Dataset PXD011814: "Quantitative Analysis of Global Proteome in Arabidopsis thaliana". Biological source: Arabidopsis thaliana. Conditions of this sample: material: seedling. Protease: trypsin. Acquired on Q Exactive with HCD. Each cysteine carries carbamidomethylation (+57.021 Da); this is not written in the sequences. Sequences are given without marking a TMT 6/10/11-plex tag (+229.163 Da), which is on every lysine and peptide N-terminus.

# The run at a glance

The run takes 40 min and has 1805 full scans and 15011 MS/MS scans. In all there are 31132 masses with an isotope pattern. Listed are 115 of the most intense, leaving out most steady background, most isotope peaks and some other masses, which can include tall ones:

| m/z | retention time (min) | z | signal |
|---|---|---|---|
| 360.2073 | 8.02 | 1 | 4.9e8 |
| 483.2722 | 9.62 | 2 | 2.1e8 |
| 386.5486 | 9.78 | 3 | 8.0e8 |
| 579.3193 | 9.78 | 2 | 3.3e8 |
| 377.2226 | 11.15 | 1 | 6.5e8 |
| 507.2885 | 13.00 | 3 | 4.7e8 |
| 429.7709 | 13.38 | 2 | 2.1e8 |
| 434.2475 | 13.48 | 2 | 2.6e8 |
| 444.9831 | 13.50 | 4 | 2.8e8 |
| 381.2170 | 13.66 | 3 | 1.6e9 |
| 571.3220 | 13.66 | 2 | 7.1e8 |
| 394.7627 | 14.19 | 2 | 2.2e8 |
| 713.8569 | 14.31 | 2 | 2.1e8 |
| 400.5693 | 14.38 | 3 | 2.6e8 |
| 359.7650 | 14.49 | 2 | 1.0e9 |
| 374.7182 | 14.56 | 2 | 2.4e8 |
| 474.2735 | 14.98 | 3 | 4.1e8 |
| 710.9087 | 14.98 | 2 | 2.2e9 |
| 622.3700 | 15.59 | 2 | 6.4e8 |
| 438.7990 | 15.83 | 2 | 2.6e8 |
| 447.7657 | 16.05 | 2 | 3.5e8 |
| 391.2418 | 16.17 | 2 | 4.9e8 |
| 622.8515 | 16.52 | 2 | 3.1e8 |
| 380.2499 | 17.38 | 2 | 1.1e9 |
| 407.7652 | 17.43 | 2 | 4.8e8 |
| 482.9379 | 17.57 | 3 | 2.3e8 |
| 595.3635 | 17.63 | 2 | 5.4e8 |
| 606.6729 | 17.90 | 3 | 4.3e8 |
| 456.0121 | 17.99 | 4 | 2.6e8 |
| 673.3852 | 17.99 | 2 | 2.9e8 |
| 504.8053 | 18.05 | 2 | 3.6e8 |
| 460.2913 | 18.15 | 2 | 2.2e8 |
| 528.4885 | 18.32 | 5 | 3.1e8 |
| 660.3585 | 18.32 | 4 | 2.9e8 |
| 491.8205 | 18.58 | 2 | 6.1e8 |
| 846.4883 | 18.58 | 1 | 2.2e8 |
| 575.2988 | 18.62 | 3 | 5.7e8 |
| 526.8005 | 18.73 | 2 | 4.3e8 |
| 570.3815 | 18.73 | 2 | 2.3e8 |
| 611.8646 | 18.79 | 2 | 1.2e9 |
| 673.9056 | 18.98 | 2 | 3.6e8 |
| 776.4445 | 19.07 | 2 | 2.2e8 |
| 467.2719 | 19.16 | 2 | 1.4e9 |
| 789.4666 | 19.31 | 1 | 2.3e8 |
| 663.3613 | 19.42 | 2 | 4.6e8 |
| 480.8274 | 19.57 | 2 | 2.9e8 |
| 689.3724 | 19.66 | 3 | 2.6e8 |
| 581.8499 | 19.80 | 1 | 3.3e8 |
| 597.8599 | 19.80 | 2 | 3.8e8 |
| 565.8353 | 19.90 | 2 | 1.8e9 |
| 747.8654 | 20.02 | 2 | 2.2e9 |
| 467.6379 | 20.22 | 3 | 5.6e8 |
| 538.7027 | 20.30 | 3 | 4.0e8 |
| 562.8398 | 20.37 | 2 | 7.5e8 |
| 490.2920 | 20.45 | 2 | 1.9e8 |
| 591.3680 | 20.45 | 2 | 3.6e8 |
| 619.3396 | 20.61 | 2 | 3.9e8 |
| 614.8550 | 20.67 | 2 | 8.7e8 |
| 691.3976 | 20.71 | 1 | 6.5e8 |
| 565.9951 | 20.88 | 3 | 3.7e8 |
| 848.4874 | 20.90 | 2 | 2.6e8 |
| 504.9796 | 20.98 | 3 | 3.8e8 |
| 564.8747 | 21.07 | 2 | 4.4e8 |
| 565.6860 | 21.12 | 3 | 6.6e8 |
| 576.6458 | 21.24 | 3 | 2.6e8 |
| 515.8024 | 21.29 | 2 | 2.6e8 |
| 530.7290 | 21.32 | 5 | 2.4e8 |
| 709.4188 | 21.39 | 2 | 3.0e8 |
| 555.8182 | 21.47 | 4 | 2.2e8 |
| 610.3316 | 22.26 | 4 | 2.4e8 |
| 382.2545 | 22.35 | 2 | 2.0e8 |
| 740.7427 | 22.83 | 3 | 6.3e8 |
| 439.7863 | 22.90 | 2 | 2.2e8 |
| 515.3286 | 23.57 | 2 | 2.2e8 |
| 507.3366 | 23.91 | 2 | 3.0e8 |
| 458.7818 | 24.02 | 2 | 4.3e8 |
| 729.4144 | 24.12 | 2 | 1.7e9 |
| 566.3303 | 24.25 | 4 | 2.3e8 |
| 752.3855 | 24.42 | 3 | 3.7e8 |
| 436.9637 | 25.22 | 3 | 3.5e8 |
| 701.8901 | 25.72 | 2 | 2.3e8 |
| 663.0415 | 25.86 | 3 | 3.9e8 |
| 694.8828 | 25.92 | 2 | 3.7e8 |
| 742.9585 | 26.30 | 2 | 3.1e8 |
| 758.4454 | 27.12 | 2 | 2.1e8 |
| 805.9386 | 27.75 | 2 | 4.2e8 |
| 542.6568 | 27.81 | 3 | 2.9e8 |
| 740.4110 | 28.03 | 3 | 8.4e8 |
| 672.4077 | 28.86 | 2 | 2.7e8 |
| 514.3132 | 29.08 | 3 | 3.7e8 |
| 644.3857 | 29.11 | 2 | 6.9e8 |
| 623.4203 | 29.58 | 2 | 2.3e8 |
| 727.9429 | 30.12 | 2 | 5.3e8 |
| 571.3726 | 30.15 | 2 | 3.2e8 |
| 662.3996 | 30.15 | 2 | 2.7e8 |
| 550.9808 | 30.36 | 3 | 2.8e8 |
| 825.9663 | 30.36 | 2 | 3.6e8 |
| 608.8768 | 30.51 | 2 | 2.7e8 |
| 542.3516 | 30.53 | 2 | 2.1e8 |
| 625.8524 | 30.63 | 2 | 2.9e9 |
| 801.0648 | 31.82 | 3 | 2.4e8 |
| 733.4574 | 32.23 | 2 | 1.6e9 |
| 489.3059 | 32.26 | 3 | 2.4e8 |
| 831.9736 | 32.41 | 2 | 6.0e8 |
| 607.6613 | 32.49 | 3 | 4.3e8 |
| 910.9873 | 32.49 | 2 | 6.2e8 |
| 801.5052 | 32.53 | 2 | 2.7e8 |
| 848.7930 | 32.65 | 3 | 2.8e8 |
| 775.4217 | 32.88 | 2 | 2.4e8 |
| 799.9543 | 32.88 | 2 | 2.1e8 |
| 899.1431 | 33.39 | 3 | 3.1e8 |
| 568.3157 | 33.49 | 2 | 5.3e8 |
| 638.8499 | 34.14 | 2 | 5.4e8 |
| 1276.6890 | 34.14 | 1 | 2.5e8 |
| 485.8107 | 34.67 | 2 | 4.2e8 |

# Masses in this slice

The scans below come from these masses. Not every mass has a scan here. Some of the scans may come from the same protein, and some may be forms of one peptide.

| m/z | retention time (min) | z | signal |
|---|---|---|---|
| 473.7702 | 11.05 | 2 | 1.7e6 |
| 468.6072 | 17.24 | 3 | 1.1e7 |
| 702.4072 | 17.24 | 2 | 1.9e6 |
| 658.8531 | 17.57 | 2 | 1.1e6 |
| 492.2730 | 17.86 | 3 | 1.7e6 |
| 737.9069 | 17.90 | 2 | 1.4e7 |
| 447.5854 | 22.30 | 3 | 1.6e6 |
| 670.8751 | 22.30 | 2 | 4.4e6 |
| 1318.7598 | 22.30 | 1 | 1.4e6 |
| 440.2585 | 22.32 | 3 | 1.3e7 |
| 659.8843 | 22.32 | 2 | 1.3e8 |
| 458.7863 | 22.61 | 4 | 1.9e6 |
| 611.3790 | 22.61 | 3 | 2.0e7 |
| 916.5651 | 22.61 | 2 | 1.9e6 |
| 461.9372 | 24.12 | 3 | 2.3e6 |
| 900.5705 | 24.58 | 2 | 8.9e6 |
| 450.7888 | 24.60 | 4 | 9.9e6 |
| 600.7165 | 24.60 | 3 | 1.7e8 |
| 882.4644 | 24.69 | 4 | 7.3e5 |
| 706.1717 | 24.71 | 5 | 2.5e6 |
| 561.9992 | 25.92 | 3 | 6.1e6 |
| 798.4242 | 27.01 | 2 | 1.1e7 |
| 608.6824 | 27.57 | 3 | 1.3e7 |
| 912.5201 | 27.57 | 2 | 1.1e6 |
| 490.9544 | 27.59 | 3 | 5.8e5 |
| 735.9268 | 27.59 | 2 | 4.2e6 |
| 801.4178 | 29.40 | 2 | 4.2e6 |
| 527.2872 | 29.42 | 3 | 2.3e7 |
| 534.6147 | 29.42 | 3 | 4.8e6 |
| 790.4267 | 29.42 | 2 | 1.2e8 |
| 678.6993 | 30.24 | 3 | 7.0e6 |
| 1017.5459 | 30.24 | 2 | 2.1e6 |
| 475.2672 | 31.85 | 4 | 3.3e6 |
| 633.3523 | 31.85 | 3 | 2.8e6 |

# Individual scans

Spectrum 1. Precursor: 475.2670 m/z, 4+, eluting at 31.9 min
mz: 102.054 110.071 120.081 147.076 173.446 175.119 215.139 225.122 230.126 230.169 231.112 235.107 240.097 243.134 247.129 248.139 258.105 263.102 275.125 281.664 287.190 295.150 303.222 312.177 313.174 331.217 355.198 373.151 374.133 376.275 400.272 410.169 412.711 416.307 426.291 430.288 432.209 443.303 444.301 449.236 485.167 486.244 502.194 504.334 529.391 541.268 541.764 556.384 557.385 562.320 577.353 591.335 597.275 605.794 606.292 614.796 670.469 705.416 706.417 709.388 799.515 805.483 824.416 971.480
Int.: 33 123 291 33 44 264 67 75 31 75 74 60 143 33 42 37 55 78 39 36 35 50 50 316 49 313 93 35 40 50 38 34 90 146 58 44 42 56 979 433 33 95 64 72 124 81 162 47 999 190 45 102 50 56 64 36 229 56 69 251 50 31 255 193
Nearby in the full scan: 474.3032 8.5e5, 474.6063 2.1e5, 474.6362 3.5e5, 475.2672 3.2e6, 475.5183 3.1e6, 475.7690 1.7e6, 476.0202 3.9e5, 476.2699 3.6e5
Peptide: TLLLEQFDFLHHR (prob. 99%)
From: Probable sarcosine oxidase (At2g24580, Q9SJA7)
Peak assignments: 102.054 = immonium E | 110.071 = immonium H | 120.081 = immonium F | 175.119 = y1 | 215.139 = int LE-28 | 225.122 = y3^2 | 230.169 = whole tag | 235.107 = int FD-28 | 243.134 = int LE | 247.129 = int HH-28 | 263.102 = int FD | 275.125 = int HH | 281.664 = y4^2 | 295.150 = y2-17 | 303.222 = a1 | 312.177 = y2 | 331.217 = b1 | 355.198 = y5^2 | 410.169 = int FDF | 412.711 = y6^2 | 416.307 = a2 | 426.291 = b2-18 | 432.209 = y3-17 | 444.301 = b2 | 449.236 = y3 | 486.244 = y7^2 | 529.391 = a3 | 541.268 = y8-18^2 | 541.764 = y8-17^2 | 557.385 = b3 | 562.320 = y4 | 605.794 = y9-18^2 | 606.292 = y9-18^2 iso1 | 614.796 = y9^2 | 670.469 = b4 | 709.388 = y5 | 799.515 = b5 | 824.416 = y6 | 971.480 = y7

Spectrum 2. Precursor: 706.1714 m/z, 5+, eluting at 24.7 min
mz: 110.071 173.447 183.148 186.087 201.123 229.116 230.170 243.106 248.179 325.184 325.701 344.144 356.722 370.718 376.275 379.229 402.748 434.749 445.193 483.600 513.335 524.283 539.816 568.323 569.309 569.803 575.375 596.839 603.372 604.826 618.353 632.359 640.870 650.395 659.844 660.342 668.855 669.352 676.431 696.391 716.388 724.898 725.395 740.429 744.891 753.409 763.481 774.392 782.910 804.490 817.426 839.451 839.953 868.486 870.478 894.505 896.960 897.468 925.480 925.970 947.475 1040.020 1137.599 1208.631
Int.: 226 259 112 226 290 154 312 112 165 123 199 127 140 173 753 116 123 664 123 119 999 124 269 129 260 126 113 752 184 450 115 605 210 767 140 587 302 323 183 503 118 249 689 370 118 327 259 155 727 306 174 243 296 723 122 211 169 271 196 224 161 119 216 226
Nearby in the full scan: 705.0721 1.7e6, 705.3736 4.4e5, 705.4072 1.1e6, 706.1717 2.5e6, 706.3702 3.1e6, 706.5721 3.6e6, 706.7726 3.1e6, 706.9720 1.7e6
Peptide: IM(ox)IHQPLGGAQGGQTDIDIQANEMLHHK (prob. 99%)
From: ATP-dependent Clp protease proteolytic subunit 5, chloroplastic (CLPP5, Q9S834)
Peak assignments: 110.071 = immonium H | 186.087 = int QG | 201.123 = int DI-28 | 229.116 = int DI | 230.170 = whole tag | 243.106 = int QGG | 325.184 = int PLGG | 325.701 = y3^2 | 344.144 = int DID | 370.718 = b4^2 | 376.275 = y1 | 434.749 = b5^2 | 445.193 = int TDID | 513.335 = y2 | 524.283 = int PLGGAQ | 539.816 = b7^2 | 568.323 = b8^2 | 569.309 = y7^2 | 575.375 = a3 | 596.839 = b9^2 | 603.372 = b3 | 604.826 = y8^2 | 632.359 = b10^2 | 650.395 = y3 | 659.844 = y9-18^2 | 660.342 = y9-17^2 | 668.855 = y9^2 | 669.352 = y9^2 iso1 | 676.431 = b4-64 | 696.391 = b11^2 | 716.388 = b12-17^2 | 724.898 = b12^2 | 725.395 = y10^2 | 740.429 = b4 | 744.891 = b13-17^2 | 753.409 = b13^2 | 763.481 = y4 | 774.392 = y11-17^2 | 782.910 = y11^2 | 804.490 = b5-64 | 817.426 = b14^2 | 839.451 = y12^2 | 839.953 = y12^2 iso1 | 868.486 = b5 | 894.505 = y5 | 896.960 = y13^2 | 897.468 = y13^2 iso1 | 925.480 = b16^2 | 947.475 = y14^2 | 1040.020 = y16^2 | 1137.599 = y7 | 1208.631 = y8

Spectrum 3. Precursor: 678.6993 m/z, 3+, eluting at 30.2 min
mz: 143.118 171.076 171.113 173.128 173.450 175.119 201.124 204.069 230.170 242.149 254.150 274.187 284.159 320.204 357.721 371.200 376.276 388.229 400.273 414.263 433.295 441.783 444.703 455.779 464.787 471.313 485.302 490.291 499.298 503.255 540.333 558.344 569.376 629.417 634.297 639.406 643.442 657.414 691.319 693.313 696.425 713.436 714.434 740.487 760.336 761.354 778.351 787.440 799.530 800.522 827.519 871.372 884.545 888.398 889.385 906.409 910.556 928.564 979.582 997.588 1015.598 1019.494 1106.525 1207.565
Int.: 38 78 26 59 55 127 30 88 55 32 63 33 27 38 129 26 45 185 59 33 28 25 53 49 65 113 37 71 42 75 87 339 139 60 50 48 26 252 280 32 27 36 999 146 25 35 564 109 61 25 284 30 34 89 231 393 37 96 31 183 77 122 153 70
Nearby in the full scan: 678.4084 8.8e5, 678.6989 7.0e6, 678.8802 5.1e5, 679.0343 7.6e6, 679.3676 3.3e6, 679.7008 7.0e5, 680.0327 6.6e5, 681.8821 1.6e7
Peptide: GLASVGLTSLQSGMDNVR (prob. 99%)
From: Ferredoxin--nitrite reductase, chloroplastic (NIR1, Q39161)
Peak assignments: 143.118 = int GL-28 | 171.113 = int GL | 173.128 = int SL-28 | 175.119 = y1 | 201.124 = int SL | 230.170 = whole tag | 242.149 = int LQ | 274.187 = y2 | 371.200 = y3-17 | 388.229 = y3 | 400.273 = b2 | 444.703 = y8-18^2 | 471.313 = b3 | 503.255 = y4 | 540.333 = b4-18 | 558.344 = b4 | 629.417 = a5 | 634.297 = y5 | 639.406 = b5-18 | 657.414 = b5 | 691.319 = y6 | 696.425 = b6-18 | 714.434 = b6 | 760.336 = y7-18 | 778.351 = y7 | 827.519 = b7 | 888.398 = y8-18 | 889.385 = y8-17 | 906.409 = y8 | 910.556 = b8-18 | 928.564 = b8 | 997.588 = b9-18 | 1015.598 = b9 | 1019.494 = y9 | 1106.525 = y10 | 1207.565 = y11

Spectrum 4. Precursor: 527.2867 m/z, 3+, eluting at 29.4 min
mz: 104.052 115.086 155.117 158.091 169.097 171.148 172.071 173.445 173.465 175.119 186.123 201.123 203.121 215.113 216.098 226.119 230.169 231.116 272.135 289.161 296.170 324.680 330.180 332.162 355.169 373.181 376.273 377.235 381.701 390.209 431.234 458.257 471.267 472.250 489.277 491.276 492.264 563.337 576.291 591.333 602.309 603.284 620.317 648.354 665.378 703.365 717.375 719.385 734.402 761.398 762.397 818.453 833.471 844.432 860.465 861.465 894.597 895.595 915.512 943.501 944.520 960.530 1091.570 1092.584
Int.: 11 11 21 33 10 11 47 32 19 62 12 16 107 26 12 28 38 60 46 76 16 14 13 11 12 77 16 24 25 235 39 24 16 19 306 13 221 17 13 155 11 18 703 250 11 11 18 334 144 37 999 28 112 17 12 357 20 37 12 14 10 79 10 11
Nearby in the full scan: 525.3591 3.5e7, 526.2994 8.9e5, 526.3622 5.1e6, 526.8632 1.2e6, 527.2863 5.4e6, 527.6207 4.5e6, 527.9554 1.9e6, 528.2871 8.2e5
Peptide: FDVGNVVMVTGGR (prob. 99%)
From: Small ribosomal subunit protein eS4z (RPS4A, Q93VH9) (or a close relative)
Peak assignments: 104.052 = immonium M | 158.091 = y1-17 | 172.071 = int GN | 175.119 = y1 | 201.123 = int VT | 203.121 = int VM-28 | 215.113 = y2-17 | 216.098 = int TGG | 230.169 = whole tag | 231.116 = int VM | 272.135 = y3-17 | 289.161 = y3 | 332.162 = int MVT | 373.181 = y4-17 | 377.235 = b1 | 390.209 = y4 | 431.234 = int VMVT | 471.267 = y5-18 | 472.250 = y5-17 | 489.277 = y5 | 492.264 = b2 | 563.337 = a3 | 591.333 = b3 | 602.309 = y12^2 | 603.284 = y6-17 | 620.317 = y6 | 648.354 = b4 | 719.385 = y7 | 734.402 = a5 | 762.397 = b5 | 818.453 = y8 | 833.471 = a6 | 844.432 = b6-17 | 861.465 = b6 | 943.501 = b7-17 | 960.530 = b7 | 1091.570 = b8

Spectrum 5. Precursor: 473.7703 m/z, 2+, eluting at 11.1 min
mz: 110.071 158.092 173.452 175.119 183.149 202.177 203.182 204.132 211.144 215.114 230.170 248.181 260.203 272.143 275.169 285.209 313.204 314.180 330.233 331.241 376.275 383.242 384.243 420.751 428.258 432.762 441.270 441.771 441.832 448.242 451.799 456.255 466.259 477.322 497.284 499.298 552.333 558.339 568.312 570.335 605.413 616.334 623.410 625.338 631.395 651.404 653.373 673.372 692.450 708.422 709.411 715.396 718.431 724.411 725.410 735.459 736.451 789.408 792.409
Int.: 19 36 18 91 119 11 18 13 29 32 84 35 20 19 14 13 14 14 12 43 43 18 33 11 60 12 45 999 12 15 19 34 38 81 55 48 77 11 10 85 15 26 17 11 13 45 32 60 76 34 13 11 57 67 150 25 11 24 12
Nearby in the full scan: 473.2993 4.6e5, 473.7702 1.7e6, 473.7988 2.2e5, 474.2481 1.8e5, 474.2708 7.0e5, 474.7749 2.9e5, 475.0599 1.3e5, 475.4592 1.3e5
Peptide: M(ox)APAVGR (prob. 90%)
From: Probable sarcosine oxidase (At2g24580, Q9SJA7)
Peak assignments: 158.092 = y1-17 | 175.119 = y1 | 215.114 = y2-17 | 230.170 = whole tag | 314.180 = y3-17 | 384.243 = b2-64 | 441.771 = precursor-64^2 | 448.242 = b2 | 499.298 = y5 | 552.333 = b4-64 | 570.335 = y6 | 616.334 = b4 | 651.404 = b5-64 | 708.422 = b6-64 | 715.396 = b5

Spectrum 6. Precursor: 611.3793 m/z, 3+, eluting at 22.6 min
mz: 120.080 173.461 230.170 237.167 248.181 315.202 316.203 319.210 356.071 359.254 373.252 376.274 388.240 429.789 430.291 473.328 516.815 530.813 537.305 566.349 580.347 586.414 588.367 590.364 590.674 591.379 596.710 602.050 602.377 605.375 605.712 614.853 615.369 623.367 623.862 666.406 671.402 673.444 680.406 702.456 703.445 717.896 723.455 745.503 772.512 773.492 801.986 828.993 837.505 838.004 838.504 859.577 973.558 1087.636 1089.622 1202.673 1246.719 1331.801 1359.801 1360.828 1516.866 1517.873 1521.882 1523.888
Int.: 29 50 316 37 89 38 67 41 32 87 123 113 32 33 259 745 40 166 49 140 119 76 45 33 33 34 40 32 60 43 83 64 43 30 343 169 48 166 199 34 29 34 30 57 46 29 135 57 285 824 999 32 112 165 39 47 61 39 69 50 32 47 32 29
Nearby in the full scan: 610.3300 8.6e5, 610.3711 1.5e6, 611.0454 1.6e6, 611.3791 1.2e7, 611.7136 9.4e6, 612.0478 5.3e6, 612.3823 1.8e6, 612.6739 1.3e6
Peptide: GTKPW(diox)VSLPK (prob. 90%)
From: Small ribosomal subunit protein eS4z (RPS4A, Q93VH9) (or a close relative)
Peak assignments: 230.170 = whole tag | 237.167 = y2^2 | 373.252 = b3^2 | 376.274 = y1 | 388.240 = b2 | 473.328 = y2 | 530.813 = b5^2 | 580.347 = b6^2 | 586.414 = y3 | 605.375 = precursor-18^3 | 605.712 = precursor-18^3 iso1 | 614.853 = b7-18^2 | 623.862 = b7^2 | 671.402 = b8-18^2 | 673.444 = y4 | 680.406 = b8^2 | 745.503 = b3 | 772.512 = y5 | 973.558 = y6-17 | 1087.636 = y7 | 1246.719 = b7 | 1331.801 = a8 | 1359.801 = b8

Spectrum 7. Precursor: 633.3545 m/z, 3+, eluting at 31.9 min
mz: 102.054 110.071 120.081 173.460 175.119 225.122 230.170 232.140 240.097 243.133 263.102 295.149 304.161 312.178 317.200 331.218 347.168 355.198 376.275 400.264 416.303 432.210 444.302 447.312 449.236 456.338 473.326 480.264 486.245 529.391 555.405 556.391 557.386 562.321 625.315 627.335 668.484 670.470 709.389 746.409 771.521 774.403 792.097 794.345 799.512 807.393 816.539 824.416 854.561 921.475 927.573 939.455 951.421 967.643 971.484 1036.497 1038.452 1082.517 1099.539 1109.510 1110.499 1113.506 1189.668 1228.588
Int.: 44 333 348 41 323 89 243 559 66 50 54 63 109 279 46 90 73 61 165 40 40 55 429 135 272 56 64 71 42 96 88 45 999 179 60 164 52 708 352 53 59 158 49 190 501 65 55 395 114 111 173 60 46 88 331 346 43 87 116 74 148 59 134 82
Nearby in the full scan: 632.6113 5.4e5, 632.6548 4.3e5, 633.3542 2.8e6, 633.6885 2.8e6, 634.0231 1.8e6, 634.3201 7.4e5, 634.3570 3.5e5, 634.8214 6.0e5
Same neutral mass as scan 1, at another charge and at about the same time. Recurring here: that scan's y3, y3^2, y4, y5, y5^2, y6, y7 and y7^2.
Peptide: TLLLEQFDFLHHR (prob. 99%)
From: Probable sarcosine oxidase (At2g24580, Q9SJA7)
Peak assignments: 102.054 = immonium E | 110.071 = immonium H | 120.081 = immonium F | 175.119 = y1 | 225.122 = y3^2 | 230.170 = whole tag | 243.133 = int LE | 263.102 = int FD | 295.149 = y2-17 | 312.178 = y2 | 331.218 = b1 | 355.198 = y5^2 | 416.303 = a2 | 432.210 = y3-17 | 444.302 = b2 | 449.236 = y3 | 486.245 = y7^2 | 529.391 = a3 | 557.386 = b3 | 562.321 = y4 | 670.470 = b4 | 709.389 = y5 | 771.521 = a5 | 799.512 = b5 | 807.393 = y6-17 | 824.416 = y6 | 927.573 = b6 | 971.484 = y7 | 1082.517 = y8-17 | 1099.539 = y8 | 1189.668 = b8 | 1228.588 = y9

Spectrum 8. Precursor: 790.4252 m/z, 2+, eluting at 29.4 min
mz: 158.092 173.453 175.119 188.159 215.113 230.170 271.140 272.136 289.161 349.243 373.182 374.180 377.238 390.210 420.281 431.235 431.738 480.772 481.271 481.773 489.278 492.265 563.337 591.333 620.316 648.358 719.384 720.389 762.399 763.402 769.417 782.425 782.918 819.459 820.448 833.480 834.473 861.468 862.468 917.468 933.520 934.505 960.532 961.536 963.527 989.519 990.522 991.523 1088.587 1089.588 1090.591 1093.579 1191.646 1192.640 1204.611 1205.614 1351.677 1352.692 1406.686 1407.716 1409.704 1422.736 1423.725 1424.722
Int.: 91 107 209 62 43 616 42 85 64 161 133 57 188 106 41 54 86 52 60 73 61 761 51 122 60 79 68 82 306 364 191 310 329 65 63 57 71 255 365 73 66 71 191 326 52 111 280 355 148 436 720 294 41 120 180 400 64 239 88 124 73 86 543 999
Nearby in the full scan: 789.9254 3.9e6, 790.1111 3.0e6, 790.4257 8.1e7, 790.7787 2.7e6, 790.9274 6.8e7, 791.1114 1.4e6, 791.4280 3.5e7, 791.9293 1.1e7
The same neutral mass as scan 4, at another charge and at about the same time. Recurring here: scan 4's b6, b7, y1, y3, y4, y5, y6 and y7.
Peptide: FDVGNVVMVTGGR (prob. 99%)
From: Small ribosomal subunit protein eS4z (RPS4A, Q93VH9) (or a close relative)
Peak assignments: 158.092 = y1-17 | 175.119 = y1 | 215.113 = y2-17 | 230.170 = whole tag | 271.140 = int VGN | 272.136 = y3-17 | 289.161 = y3 | 349.243 = a1 | 373.182 = y4-17 | 377.238 = b1 | 390.210 = y4 | 431.235 = int VMVT | 489.278 = y5 | 492.265 = b2 | 563.337 = a3 | 591.333 = b3 | 620.316 = y6 | 648.358 = b4 | 719.384 = y7 | 762.399 = b5 | 861.468 = b6 | 960.532 = b7 | 989.519 = y10 | 1088.587 = y11

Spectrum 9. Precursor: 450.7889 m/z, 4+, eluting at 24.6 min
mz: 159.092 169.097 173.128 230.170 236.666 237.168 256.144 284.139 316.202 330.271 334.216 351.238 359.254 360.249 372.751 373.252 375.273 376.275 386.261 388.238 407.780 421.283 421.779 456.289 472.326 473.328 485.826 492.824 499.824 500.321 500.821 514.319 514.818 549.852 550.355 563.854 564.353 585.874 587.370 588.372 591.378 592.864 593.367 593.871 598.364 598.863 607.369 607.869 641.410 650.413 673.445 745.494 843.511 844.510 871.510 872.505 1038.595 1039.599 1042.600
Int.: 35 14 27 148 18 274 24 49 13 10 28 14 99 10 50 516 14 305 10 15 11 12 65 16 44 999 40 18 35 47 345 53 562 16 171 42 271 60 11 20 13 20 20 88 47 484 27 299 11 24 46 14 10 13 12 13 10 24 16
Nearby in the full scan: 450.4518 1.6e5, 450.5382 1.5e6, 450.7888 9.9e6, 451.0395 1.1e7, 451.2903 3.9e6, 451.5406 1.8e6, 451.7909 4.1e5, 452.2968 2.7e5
Against scan 6, this peptide measures about 31.99 Da lighter. The peaks in common include scan 6's b2, b3, b3^2, y1, y2, y2^2 and y4. Moved by the same mass, divided by the ion's charge: scan 6's b5^2 to 514.818, b6^2 to 564.353, b7^2 to 607.869.
Peptide: GTKPWVSLPK (prob. 99%)
From: Small ribosomal subunit protein eS4z (RPS4A, Q93VH9) (or a close relative)
Peak assignments: 159.092 = immonium W | 230.170 = whole tag | 237.168 = y2^2 | 256.144 = int PW-28 | 284.139 = int PW | 373.252 = b3^2 | 376.275 = y1 | 388.238 = b2 | 421.779 = b4^2 | 473.328 = y2 | 514.818 = b5^2 | 564.353 = b6^2 | 598.863 = b7-18^2 | 607.869 = b7^2 | 673.445 = y4 | 745.494 = b3

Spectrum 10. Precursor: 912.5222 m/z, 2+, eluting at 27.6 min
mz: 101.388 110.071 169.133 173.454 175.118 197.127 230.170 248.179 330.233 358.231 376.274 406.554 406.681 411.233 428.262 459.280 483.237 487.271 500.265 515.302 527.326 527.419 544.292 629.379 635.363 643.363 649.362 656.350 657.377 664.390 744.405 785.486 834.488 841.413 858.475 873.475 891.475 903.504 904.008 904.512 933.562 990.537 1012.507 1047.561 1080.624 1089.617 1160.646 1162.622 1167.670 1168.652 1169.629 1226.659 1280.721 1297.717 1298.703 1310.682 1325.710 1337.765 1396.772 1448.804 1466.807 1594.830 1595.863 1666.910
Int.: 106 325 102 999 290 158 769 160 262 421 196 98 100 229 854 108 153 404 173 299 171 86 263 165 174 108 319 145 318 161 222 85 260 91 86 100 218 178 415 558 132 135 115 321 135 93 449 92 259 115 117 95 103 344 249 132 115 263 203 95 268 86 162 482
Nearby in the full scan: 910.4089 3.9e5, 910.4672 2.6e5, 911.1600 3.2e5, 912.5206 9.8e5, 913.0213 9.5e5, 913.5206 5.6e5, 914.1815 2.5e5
Peptide: QEGLSFVGLHVPVGR (prob. 99%)
From: Ferredoxin--nitrite reductase, chloroplastic (NIR1, Q39161)
Peak assignments: 110.071 = immonium H | 169.133 = int VP-28 | 175.118 = y1 | 197.127 = int VP | 230.170 = whole tag | 330.233 = a1 | 358.231 = b1 | 411.233 = y4-17 | 428.262 = y4 | 459.280 = a2 | 487.271 = b2 | 527.326 = y5 | 544.292 = b3 | 629.379 = a4 | 649.362 = b10^2 | 657.377 = b4 | 664.390 = y6 | 744.405 = b5 | 834.488 = y8 | 873.475 = b6-18 | 891.475 = b6 | 903.504 = precursor-18^2 | 904.008 = precursor-17^2 | 904.512 = precursor-17^2 iso1 | 933.562 = y9 | 990.537 = b7 | 1047.561 = b8 | 1080.624 = y10 | 1160.646 = b9 | 1167.670 = y11 | 1297.717 = b10 | 1337.765 = y13 | 1396.772 = b11 | 1448.804 = y14-18 | 1466.807 = y14

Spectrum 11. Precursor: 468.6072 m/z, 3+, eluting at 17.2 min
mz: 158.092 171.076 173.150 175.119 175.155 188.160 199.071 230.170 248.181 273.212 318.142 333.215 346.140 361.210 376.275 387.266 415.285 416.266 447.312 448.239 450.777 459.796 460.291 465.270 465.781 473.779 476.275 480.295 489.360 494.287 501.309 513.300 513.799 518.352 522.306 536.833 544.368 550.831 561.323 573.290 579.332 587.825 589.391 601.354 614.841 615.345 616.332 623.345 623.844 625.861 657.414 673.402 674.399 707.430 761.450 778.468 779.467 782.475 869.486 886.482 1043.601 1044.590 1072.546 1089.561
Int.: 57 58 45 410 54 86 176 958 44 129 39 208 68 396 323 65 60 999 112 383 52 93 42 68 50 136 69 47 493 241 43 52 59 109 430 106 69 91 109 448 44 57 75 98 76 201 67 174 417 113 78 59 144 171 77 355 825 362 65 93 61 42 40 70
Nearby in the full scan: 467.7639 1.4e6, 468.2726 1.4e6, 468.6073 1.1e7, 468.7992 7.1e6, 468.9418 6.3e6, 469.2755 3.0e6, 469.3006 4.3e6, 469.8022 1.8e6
Peptide: MPN(deam)GKLER (prob. 99%)
From: Ferredoxin--nitrite reductase, chloroplastic (NIR1, Q39161)
Peak assignments: 158.092 = y1-17 | 175.119 = y1 | 230.170 = whole tag | 333.215 = a1 | 361.210 = b1 | 416.266 = y5^2 | 465.270 = y6-17^2 | 473.779 = y6^2 | 494.287 = b5^2 | 513.300 = y7-18^2 | 513.799 = y7-18^2 iso1 | 522.306 = y7^2 | 550.831 = b6^2 | 573.290 = b3 | 657.414 = int GKLE | 869.486 = int PN(deam)GKLE | 1043.601 = y7

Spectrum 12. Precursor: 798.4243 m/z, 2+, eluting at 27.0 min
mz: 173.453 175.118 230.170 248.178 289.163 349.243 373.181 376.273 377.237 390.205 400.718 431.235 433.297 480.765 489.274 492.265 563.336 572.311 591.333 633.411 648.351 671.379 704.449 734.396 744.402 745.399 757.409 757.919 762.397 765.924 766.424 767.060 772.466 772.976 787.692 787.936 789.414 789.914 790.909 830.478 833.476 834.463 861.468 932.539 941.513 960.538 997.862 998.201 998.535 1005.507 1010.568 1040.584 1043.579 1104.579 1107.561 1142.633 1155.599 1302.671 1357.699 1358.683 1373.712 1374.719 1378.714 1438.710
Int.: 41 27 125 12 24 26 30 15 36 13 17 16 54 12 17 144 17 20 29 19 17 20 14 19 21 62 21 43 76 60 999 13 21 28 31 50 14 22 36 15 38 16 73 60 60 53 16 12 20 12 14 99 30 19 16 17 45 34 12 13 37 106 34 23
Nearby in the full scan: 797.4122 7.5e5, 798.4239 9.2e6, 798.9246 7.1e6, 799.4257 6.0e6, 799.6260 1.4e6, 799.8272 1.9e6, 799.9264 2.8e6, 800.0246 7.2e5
Relative to scan 4, the neutral mass is about 16.00 Da heavier. Shared peaks include that scan's b4, b5, b6, b7, y1, y3, y4 and y5. Moved by the same mass: scan 4's b8 to 1107.561, y8 to 834.463.
Peptide: FDVGNVVM(ox)VTGGR (prob. 99%)
From: Small ribosomal subunit protein eS4z (RPS4A, Q93VH9) (or a close relative)
Peak assignments: 175.118 = y1 | 230.170 = whole tag | 289.163 = y3 | 349.243 = a1 | 373.181 = y4-17 | 377.237 = b1 | 390.205 = y4 | 489.274 = y5 | 492.265 = b2 | 563.336 = a3 | 572.311 = y6-64 | 591.333 = b3 | 648.351 = b4 | 671.379 = y7-64 | 734.396 = a5 | 744.402 = b5-18 | 762.397 = b5 | 766.424 = precursor-64^2 | 789.414 = precursor-18^2 | 789.914 = precursor-17^2 | 834.463 = y8 | 861.468 = b6 | 932.539 = a7 | 941.513 = y10-64 | 960.538 = b7 | 1005.507 = y10 | 1040.584 = y11-64 | 1104.579 = y11 | 1107.561 = b8 | 1142.633 = b9-64

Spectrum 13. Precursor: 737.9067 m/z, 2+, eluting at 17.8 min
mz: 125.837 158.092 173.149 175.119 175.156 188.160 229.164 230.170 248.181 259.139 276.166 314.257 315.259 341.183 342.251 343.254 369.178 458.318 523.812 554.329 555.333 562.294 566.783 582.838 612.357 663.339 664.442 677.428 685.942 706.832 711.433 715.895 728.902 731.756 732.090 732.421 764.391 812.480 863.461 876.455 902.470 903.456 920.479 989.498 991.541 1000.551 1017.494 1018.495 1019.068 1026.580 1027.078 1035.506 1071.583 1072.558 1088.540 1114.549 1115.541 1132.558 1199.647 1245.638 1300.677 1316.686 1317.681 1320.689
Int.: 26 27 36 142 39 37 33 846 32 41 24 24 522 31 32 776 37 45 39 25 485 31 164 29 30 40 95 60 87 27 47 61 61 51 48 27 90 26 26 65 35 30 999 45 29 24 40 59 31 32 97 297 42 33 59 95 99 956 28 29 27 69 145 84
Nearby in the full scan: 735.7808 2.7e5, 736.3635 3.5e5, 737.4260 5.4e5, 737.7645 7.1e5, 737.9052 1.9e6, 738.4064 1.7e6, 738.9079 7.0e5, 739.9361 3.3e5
Peptide: LPN(deam)GVTTSAQTR (prob. 99%)
From: Ferredoxin--nitrite reductase, chloroplastic (NIR1, Q39161)
Peak assignments: 158.092 = y1-17 | 175.119 = y1 | 230.170 = whole tag | 259.139 = y2-17 | 276.166 = y2 | 315.259 = a1 | 343.254 = b1 | 369.178 = int PN(deam)GV | 555.333 = b3 | 562.294 = y5 | 566.783 = y11^2 | 612.357 = b4 | 663.339 = y6 | 728.902 = precursor-18^2 | 764.391 = y7 | 863.461 = y8 | 902.470 = y9-18 | 903.456 = y9-17 | 920.479 = y9 | 1000.551 = b8 | 1017.494 = y10-18 | 1035.506 = y10 | 1071.583 = b9 | 1114.549 = y11-18 | 1115.541 = y11-17 | 1132.558 = y11 | 1199.647 = b10

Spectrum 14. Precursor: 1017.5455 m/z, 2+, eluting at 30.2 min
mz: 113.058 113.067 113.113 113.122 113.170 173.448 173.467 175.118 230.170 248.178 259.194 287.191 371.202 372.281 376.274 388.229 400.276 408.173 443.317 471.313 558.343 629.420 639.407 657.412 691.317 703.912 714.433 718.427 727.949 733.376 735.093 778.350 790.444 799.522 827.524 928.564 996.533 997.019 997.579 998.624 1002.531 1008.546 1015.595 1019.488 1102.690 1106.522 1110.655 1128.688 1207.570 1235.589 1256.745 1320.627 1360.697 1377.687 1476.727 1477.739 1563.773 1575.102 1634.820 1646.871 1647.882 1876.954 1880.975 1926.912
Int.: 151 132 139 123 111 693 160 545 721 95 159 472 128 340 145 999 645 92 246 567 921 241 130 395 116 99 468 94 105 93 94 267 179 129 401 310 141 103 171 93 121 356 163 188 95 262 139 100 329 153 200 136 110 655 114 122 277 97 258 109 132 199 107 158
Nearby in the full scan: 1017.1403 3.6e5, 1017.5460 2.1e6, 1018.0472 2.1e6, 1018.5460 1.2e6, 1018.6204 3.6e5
The same neutral mass as scan 3, in a different charge state and at about the same time. The peaks in common include that scan's b9, y1, y3, y6, y7, y9, y10 and y11.
Peptide: GLASVGLTSLQSGMDNVR (prob. 99%)
From: Ferredoxin--nitrite reductase, chloroplastic (NIR1, Q39161)
Peak assignments: 175.118 = y1 | 230.170 = whole tag | 259.194 = a1 | 287.191 = b1 | 371.202 = y3-17 | 372.281 = a2 | 388.229 = y3 | 400.276 = b2 | 443.317 = a3 | 471.313 = b3 | 558.343 = b4 | 629.420 = a5 | 639.407 = b5-18 | 657.412 = b5 | 691.317 = y6 | 714.433 = b6 | 778.350 = y7 | 799.522 = a7 | 827.524 = b7 | 928.564 = b8 | 997.579 = b9-18 | 1008.546 = precursor-18^2 | 1015.595 = b9 | 1019.488 = y9 | 1106.522 = y10 | 1128.688 = b10 | 1207.570 = y11 | 1256.745 = b11 | 1377.687 = y13 | 1563.773 = y15 | 1634.820 = y16 | 1646.871 = b15 | 1647.882 = b15 iso1

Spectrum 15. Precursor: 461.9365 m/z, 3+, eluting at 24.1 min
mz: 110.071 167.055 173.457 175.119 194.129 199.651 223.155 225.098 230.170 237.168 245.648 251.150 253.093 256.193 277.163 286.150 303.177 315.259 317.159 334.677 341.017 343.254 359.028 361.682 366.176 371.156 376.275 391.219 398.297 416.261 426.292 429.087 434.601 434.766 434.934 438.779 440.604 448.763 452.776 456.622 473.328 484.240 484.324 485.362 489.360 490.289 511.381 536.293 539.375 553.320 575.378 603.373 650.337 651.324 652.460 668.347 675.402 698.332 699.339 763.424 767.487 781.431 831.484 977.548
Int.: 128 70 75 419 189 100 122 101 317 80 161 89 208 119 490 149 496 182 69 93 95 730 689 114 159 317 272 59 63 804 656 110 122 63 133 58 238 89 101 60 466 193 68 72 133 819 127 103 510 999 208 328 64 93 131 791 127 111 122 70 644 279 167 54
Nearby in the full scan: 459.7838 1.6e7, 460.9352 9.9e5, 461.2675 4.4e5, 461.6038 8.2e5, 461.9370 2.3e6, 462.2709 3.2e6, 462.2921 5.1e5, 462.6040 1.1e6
Peptide: LM(ox)ILDHIQR (prob. 99%)
From: Chloroplastic import inner membrane translocase subunit HP30-1 (HP30-1, Q9SCK3)
Peak assignments: 110.071 = immonium H | 175.119 = y1 | 223.155 = int HI-28 | 225.098 = int DH-28 | 230.170 = whole tag | 251.150 = int HI | 253.093 = int DH | 277.163 = y4^2 | 286.150 = y2-17 | 303.177 = y2 | 315.259 = a1 | 334.677 = y5^2 | 343.254 = b1 | 366.176 = int LDH | 391.219 = y6^2 | 416.261 = y3 | 426.292 = b2-64 | 440.604 = precursor-64^3 | 490.289 = b2 | 536.293 = y4-17 | 539.375 = b3-64 | 553.320 = y4 | 575.378 = a3 | 603.373 = b3 | 650.337 = y5-18 | 651.324 = y5-17 | 652.460 = b4-64 | 668.347 = y5 | 763.424 = y6-18 | 767.487 = b5-64 | 781.431 = y6 | 831.484 = b5 | 977.548 = y8-64

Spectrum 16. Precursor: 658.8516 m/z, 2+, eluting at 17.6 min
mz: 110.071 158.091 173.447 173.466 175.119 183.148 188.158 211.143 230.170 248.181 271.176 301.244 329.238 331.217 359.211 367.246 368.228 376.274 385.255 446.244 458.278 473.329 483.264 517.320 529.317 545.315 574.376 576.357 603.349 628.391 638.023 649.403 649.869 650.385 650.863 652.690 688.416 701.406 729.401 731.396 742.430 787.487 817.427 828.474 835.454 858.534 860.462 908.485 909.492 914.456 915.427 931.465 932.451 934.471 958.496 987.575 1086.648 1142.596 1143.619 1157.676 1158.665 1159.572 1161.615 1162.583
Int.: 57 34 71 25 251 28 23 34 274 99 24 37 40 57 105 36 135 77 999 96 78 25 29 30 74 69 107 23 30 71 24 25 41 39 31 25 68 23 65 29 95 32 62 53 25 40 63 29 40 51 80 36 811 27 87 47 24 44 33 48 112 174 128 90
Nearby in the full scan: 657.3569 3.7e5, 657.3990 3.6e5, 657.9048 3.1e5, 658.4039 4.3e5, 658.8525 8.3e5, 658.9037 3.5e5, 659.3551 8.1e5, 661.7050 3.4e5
Peptide: ESVNASDPLR (prob. 95%)
From: Transcription elongation factor TFIIS (TFIIS, Q9ZVH8)
Peak assignments: 158.091 = y1-17 | 175.119 = y1 | 183.148 = int PL-28 | 211.143 = int PL | 230.170 = whole tag | 271.176 = y2-17 | 331.217 = a1 | 359.211 = b1 | 367.246 = y3-18 | 368.228 = y3-17 | 385.255 = y3 | 446.244 = b2 | 517.320 = a3 | 545.315 = b3 | 817.427 = b6 | 915.427 = b7-17 | 932.451 = b7 | 958.496 = y9 | 1142.596 = b9

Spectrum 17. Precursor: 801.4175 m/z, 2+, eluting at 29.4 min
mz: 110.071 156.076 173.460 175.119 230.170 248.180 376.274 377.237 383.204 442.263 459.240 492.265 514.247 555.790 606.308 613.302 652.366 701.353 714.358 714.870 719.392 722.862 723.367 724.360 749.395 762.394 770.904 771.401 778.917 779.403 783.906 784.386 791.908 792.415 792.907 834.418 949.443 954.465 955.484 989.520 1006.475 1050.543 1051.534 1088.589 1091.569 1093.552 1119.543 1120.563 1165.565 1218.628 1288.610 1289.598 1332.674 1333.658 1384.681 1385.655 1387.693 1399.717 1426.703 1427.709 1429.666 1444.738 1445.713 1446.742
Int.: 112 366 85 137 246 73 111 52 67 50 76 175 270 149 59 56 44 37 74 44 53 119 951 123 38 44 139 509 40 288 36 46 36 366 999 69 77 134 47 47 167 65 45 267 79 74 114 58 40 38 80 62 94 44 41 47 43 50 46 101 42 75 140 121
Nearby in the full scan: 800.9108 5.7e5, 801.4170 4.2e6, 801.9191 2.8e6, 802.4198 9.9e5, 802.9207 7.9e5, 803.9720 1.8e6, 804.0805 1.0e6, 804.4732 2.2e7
Compared with scan 4, this peptide measures about 21.98 Da heavier. Shared peaks include scan 4's b1, y1 and y7. Shifted by that mass, divided by the ion's charge: scan 4's b2 to 514.247, b5 to 784.386, y12^2 to 613.302.
Peptide: FDVGNVVMVTGGR and a sodium ion in place of a proton (+21.982 Da), position not fixed by the fragments (prob. 90%)
From: Small ribosomal subunit protein eS4z (RPS4A, Q93VH9) (or a close relative)
Peak assignments: 175.119 = y1 | 230.170 = whole tag | 377.237 = b1 | 514.247 = b2 | 613.302 = y12^2 | 719.392 = y7 | 784.386 = b5 | 792.415 = precursor-18^2 | 792.907 = precursor-17^2 | 989.520 = y10 | 1088.589 = y11 | 1399.717 = a12 | 1427.709 = b12

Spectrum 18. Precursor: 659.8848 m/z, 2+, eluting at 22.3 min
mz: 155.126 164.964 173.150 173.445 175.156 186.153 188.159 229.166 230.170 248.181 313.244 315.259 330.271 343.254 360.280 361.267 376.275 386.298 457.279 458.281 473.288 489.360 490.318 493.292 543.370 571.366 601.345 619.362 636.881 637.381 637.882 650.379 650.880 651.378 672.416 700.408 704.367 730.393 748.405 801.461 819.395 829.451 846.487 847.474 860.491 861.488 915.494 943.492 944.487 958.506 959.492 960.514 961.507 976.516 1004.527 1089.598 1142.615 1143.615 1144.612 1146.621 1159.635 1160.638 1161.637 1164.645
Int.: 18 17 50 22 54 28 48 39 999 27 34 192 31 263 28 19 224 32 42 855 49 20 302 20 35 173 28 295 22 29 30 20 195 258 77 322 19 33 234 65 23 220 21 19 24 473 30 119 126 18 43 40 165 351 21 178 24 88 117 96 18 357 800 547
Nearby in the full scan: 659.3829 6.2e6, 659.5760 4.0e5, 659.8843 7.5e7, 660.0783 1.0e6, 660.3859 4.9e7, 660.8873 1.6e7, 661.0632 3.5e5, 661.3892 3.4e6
Peptide: LDLEENK (prob. 95%)
From: Small ribosomal subunit protein eS4z (RPS4A, Q93VH9) (or a close relative)
Peak assignments: 230.170 = whole tag | 315.259 = a1 | 343.254 = b1 | 376.275 = y1 | 458.281 = b2 | 473.288 = y2-17 | 490.318 = y2 | 543.370 = a3 | 571.366 = b3 | 619.362 = y3 | 650.880 = precursor-18^2 | 651.378 = precursor-17^2 | 672.416 = a4 | 700.408 = b4 | 730.393 = y4-18 | 748.405 = y4 | 801.461 = a5 | 829.451 = b5 | 861.488 = y5 | 915.494 = a6 | 943.492 = b6 | 958.506 = y6-18 | 959.492 = y6-17 | 976.516 = y6

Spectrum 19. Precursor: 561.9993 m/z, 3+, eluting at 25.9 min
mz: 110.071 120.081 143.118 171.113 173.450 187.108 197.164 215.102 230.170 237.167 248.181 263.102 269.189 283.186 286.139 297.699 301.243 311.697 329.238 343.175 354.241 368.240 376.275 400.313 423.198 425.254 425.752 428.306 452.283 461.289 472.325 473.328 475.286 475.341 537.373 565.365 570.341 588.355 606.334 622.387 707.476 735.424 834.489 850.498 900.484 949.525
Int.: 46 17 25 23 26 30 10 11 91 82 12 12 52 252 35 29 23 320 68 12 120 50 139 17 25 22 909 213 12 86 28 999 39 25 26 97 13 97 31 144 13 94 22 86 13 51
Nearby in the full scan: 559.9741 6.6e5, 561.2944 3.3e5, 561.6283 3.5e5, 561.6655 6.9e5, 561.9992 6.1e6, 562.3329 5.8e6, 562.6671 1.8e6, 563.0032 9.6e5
Peptide: VVHGIDVFDPK (prob. 99%)
From: Sucrose synthase 1 (SUS1, P49040) (or a close relative)
Peak assignments: 110.071 = immonium H | 120.081 = immonium F | 143.118 = int GI-28 | 171.113 = int GI | 187.108 = int DV-28 | 215.102 = int DV | 230.170 = whole tag | 237.167 = y2^2 | 263.102 = int FD | 283.186 = b3^2 | 286.139 = int GID | 301.243 = a1 | 311.697 = b4^2 | 329.238 = b1 | 368.240 = b5^2 | 376.275 = y1 | 400.313 = a2 | 423.198 = int HGID | 425.752 = b6^2 | 428.306 = b2 | 473.328 = y2 | 475.286 = b7^2 | 537.373 = a3 | 565.365 = b3 | 570.341 = y3-18 | 588.355 = y3 | 606.334 = b9^2 | 622.387 = b4 | 735.424 = y4 | 834.489 = y5 | 850.498 = b6 | 949.525 = y6

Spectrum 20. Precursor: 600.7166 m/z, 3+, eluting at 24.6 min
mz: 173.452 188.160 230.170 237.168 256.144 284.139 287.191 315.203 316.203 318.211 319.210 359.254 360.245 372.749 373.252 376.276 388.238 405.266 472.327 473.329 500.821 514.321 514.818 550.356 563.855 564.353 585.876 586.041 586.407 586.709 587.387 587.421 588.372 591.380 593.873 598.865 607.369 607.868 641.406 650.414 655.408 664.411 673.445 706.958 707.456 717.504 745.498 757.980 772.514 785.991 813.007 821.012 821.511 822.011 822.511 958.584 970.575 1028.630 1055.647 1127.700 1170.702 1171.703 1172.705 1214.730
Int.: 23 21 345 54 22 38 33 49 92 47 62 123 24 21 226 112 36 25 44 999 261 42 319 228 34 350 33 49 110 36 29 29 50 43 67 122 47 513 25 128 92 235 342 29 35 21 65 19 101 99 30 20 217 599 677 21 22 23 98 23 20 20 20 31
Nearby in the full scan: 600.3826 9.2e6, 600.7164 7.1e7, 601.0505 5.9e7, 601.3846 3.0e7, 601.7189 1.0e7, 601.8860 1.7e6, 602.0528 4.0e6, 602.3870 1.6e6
The same neutral mass as scan 9, in a different charge state and at about the same time. The peaks in common include that scan's b3^2, b5^2, b6^2, b7^2, y1, y2, y2^2 and y4.
Peptide: GTKPWVSLPK (prob. 99%)
From: Small ribosomal subunit protein eS4z (RPS4A, Q93VH9) (or a close relative)
Peak assignments: 230.170 = whole tag | 237.168 = y2^2 | 256.144 = int PW-28 | 284.139 = int PW | 287.191 = b1 | 360.245 = a2 | 373.252 = b3^2 | 376.276 = y1 | 388.238 = b2 | 473.329 = y2 | 514.818 = b5^2 | 564.353 = b6^2 | 586.407 = y3 | 598.865 = b7-18^2 | 607.868 = b7^2 | 655.408 = b8-18^2 | 664.411 = b8^2 | 673.445 = y4 | 706.958 = y8^2 | 707.456 = y8^2 iso1 | 717.504 = a3 | 745.498 = b3 | 772.514 = y5 | 958.584 = y6 | 1028.630 = b5 | 1055.647 = y7 | 1127.700 = b6 | 1214.730 = b7

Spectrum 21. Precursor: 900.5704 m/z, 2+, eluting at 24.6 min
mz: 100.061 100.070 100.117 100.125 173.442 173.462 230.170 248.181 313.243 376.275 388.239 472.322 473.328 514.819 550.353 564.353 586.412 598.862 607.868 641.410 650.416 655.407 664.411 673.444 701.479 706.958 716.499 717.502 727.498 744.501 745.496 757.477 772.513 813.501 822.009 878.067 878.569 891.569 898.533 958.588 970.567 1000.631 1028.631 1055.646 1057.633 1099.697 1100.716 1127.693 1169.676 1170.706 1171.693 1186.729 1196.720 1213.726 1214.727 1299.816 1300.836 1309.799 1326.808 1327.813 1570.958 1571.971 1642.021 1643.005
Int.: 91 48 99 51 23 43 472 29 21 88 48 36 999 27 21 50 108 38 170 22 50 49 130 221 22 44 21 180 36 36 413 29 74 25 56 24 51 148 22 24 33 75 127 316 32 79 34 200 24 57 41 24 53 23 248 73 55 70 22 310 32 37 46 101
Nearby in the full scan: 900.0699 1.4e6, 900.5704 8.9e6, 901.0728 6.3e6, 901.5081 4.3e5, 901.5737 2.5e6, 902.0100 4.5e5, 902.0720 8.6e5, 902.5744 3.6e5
Same neutral mass as scan 9, at another charge and at about the same time. The peaks in common include that scan's b2, b3, b5^2, b6^2, b7^2, y1, y2 and y4.
Peptide: GTKPWVSLPK (prob. 99%)
From: Small ribosomal subunit protein eS4z (RPS4A, Q93VH9) (or a close relative)
Peak assignments: 230.170 = whole tag | 376.275 = y1 | 388.239 = b2 | 473.328 = y2 | 514.819 = b5^2 | 564.353 = b6^2 | 586.412 = y3 | 598.862 = b7-18^2 | 607.868 = b7^2 | 655.407 = b8-18^2 | 664.411 = b8^2 | 673.444 = y4 | 706.958 = y8^2 | 717.502 = a3 | 745.496 = b3 | 757.477 = y9^2 | 772.513 = y5 | 891.569 = precursor-18^2 | 958.588 = y6 | 1000.631 = a5 | 1028.631 = b5 | 1055.646 = y7 | 1099.697 = a6 | 1127.693 = b6 | 1186.729 = a7 | 1196.720 = b7-18 | 1214.727 = b7 | 1299.816 = a8 | 1309.799 = b8-18 | 1327.813 = b8

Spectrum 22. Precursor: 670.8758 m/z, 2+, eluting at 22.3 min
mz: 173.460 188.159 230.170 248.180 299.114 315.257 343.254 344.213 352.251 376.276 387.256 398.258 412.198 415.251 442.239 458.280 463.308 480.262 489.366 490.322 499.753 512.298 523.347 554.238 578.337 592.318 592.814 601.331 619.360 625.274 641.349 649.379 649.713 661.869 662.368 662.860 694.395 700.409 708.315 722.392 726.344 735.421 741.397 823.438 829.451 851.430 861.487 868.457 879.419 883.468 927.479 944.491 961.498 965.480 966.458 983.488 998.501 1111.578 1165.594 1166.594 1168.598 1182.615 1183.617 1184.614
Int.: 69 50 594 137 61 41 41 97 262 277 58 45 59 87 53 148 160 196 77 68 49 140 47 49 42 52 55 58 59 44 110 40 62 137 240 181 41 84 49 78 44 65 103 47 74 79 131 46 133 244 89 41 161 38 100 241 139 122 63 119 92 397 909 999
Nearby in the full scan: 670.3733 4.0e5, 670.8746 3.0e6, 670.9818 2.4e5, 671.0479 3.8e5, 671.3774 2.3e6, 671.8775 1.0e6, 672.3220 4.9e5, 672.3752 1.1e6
Against scan 18, this peptide measures about 21.98 Da heavier. Shared peaks include scan 18's b1, b2, b4, y1 and y2. Shifted by that mass: scan 18's b5 to 851.430, b6 to 965.480, y3 to 641.349, y5 to 883.468, y6 to 998.501.
Peptide: LDLEENK, carrying a sodium ion in place of a proton (+21.982 Da) at an undetermined site (prob. 90%)
From: Small ribosomal subunit protein eS4z (RPS4A, Q93VH9) (or a close relative)
Peak assignments: 230.170 = whole tag | 315.257 = a1 | 343.254 = b1 | 376.276 = y1 | 442.239 = y5^2 | 458.280 = b2 | 490.322 = y2 | 499.753 = y6^2 | 641.349 = y3 | 661.869 = precursor-18^2 | 662.368 = precursor-17^2 | 700.409 = b4 | 823.438 = a5 | 851.430 = b5 | 883.468 = y5 | 965.480 = b6 | 998.501 = y6

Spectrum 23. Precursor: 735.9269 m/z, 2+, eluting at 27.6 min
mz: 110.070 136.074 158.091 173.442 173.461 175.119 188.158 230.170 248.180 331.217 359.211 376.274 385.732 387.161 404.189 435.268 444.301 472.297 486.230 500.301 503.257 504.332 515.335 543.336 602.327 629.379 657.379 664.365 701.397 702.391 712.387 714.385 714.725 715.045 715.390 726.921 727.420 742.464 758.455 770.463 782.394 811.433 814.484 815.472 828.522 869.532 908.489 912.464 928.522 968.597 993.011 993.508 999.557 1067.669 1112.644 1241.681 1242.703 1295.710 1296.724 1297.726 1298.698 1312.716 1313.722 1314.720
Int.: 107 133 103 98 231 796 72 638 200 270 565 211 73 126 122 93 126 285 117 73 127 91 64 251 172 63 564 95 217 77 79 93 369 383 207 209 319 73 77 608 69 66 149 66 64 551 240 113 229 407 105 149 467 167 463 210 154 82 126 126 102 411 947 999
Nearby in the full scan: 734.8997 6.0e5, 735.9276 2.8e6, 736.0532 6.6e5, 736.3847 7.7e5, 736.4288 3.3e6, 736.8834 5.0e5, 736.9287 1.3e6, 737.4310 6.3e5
Peptide: ELANLVVVGGDR (prob. 99%)
From: Sucrose synthase 1 (SUS1, P49040)
Peak assignments: 158.091 = y1-17 | 175.119 = y1 | 230.170 = whole tag | 331.217 = a1 | 359.211 = b1 | 387.161 = y4-17 | 404.189 = y4 | 444.301 = a2 | 472.297 = b2 | 486.230 = y5-17 | 503.257 = y5 | 515.335 = a3 | 543.336 = b3 | 602.327 = y6 | 629.379 = a4 | 657.379 = b4 | 701.397 = y7 | 726.921 = precursor-18^2 | 727.420 = precursor-17^2 | 742.464 = a5 | 770.463 = b5 | 814.484 = y8 | 869.532 = b6 | 928.522 = y9 | 968.597 = b7 | 999.557 = y10 | 1067.669 = b8 | 1112.644 = y11 | 1296.724 = b11 | 1297.726 = b11 iso1

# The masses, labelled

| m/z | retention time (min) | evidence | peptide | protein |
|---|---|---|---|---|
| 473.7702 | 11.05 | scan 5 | M(ox)APAVGR | At2g24580 |
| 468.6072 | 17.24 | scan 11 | MPN(deam)GKLER | NIR1 |
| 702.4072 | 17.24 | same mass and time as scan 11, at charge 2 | MPN(deam)GKLER | NIR1 |
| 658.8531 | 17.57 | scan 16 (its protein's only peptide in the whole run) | ESVNASDPLR | TFIIS (rests on one peptide) |
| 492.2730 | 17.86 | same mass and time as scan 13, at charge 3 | LPN(deam)GVTTSAQTR | NIR1 |
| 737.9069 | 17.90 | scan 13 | LPN(deam)GVTTSAQTR | NIR1 |
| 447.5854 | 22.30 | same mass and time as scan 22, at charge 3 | LDLEENK with a sodium ion in place of a proton (+21.982 Da); the site is not settled | RPS4A (or a close relative) |
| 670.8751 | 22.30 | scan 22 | LDLEENK with a sodium ion in place of a proton (+21.982 Da); the site is not settled | RPS4A (or a close relative) |
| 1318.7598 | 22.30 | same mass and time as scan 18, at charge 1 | LDLEENK | RPS4A (or a close relative) |
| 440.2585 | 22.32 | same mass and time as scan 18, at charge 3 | LDLEENK | RPS4A (or a close relative) |
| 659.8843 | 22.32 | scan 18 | LDLEENK | RPS4A (or a close relative) |
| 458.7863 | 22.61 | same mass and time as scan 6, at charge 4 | GTKPW(diox)VSLPK | RPS4A (or a close relative) |
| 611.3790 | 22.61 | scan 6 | GTKPW(diox)VSLPK | RPS4A (or a close relative) |
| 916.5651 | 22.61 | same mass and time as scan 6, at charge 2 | GTKPW(diox)VSLPK | RPS4A (or a close relative) |
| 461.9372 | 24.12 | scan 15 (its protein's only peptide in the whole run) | LM(ox)ILDHIQR | HP30-1 (rests on one peptide) |
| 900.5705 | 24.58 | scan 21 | GTKPWVSLPK | RPS4A (or a close relative) |
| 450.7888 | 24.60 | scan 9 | GTKPWVSLPK | RPS4A (or a close relative) |
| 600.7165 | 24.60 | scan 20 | GTKPWVSLPK | RPS4A (or a close relative) |
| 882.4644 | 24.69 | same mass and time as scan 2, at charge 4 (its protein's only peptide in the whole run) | IM(ox)IHQPLGGAQGGQTDIDIQANEMLHHK | CLPP5 (rests on one peptide) |
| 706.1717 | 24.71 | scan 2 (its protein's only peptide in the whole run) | IM(ox)IHQPLGGAQGGQTDIDIQANEMLHHK | CLPP5 (rests on one peptide) |
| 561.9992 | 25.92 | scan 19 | VVHGIDVFDPK | SUS1 (or a close relative) |
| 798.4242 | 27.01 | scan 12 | FDVGNVVM(ox)VTGGR | RPS4A (or a close relative) |
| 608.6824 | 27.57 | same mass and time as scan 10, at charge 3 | QEGLSFVGLHVPVGR | NIR1 |
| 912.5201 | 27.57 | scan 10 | QEGLSFVGLHVPVGR | NIR1 |
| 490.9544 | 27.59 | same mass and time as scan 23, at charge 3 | ELANLVVVGGDR | SUS1 |
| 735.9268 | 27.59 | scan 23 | ELANLVVVGGDR | SUS1 |
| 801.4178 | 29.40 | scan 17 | FDVGNVVMVTGGR and a sodium ion in place of a proton (+21.982 Da), position not fixed by the fragments | RPS4A (or a close relative) |
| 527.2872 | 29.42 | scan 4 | FDVGNVVMVTGGR | RPS4A (or a close relative) |
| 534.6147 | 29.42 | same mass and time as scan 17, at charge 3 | FDVGNVVMVTGGR + a sodium ion in place of a proton (+21.982 Da) (site open) | RPS4A (or a close relative) |
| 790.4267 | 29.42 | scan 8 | FDVGNVVMVTGGR | RPS4A (or a close relative) |
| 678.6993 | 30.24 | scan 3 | GLASVGLTSLQSGMDNVR | NIR1 |
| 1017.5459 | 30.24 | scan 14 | GLASVGLTSLQSGMDNVR | NIR1 |
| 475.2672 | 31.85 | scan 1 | TLLLEQFDFLHHR | At2g24580 |
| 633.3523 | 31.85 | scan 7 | TLLLEQFDFLHHR | At2g24580 |

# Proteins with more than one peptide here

- Scans 1, 5 and 7: 2 peptides of Probable sarcosine oxidase (At2g24580, Q9SJA7). These scans cover residues 34-46 and 361-367 of its 416 residues.
- Scans 3, 10, 11, 13 and 14: 4 peptides of Ferredoxin--nitrite reductase, chloroplastic (NIR1, Q39161). These scans cover residues 135-146, 185-202, 353-360 and 384-398 of its 586 residues.
- Scans 4, 6, 8, 9, 12, 17, 18, 20, 21 and 22: 3 peptides of Small ribosomal subunit protein eS4z (RPS4A, Q93VH9). These scans cover residues 162-168, 175-187 and 231-240 of its 261 residues. Each could also come from a close relative.
- Scans 19 and 23: 2 peptides of Sucrose synthase 1 (SUS1, P49040). These scans cover residues 510-520 and 602-613 of its 808 residues. 1 of the peptides could also come from a close relative.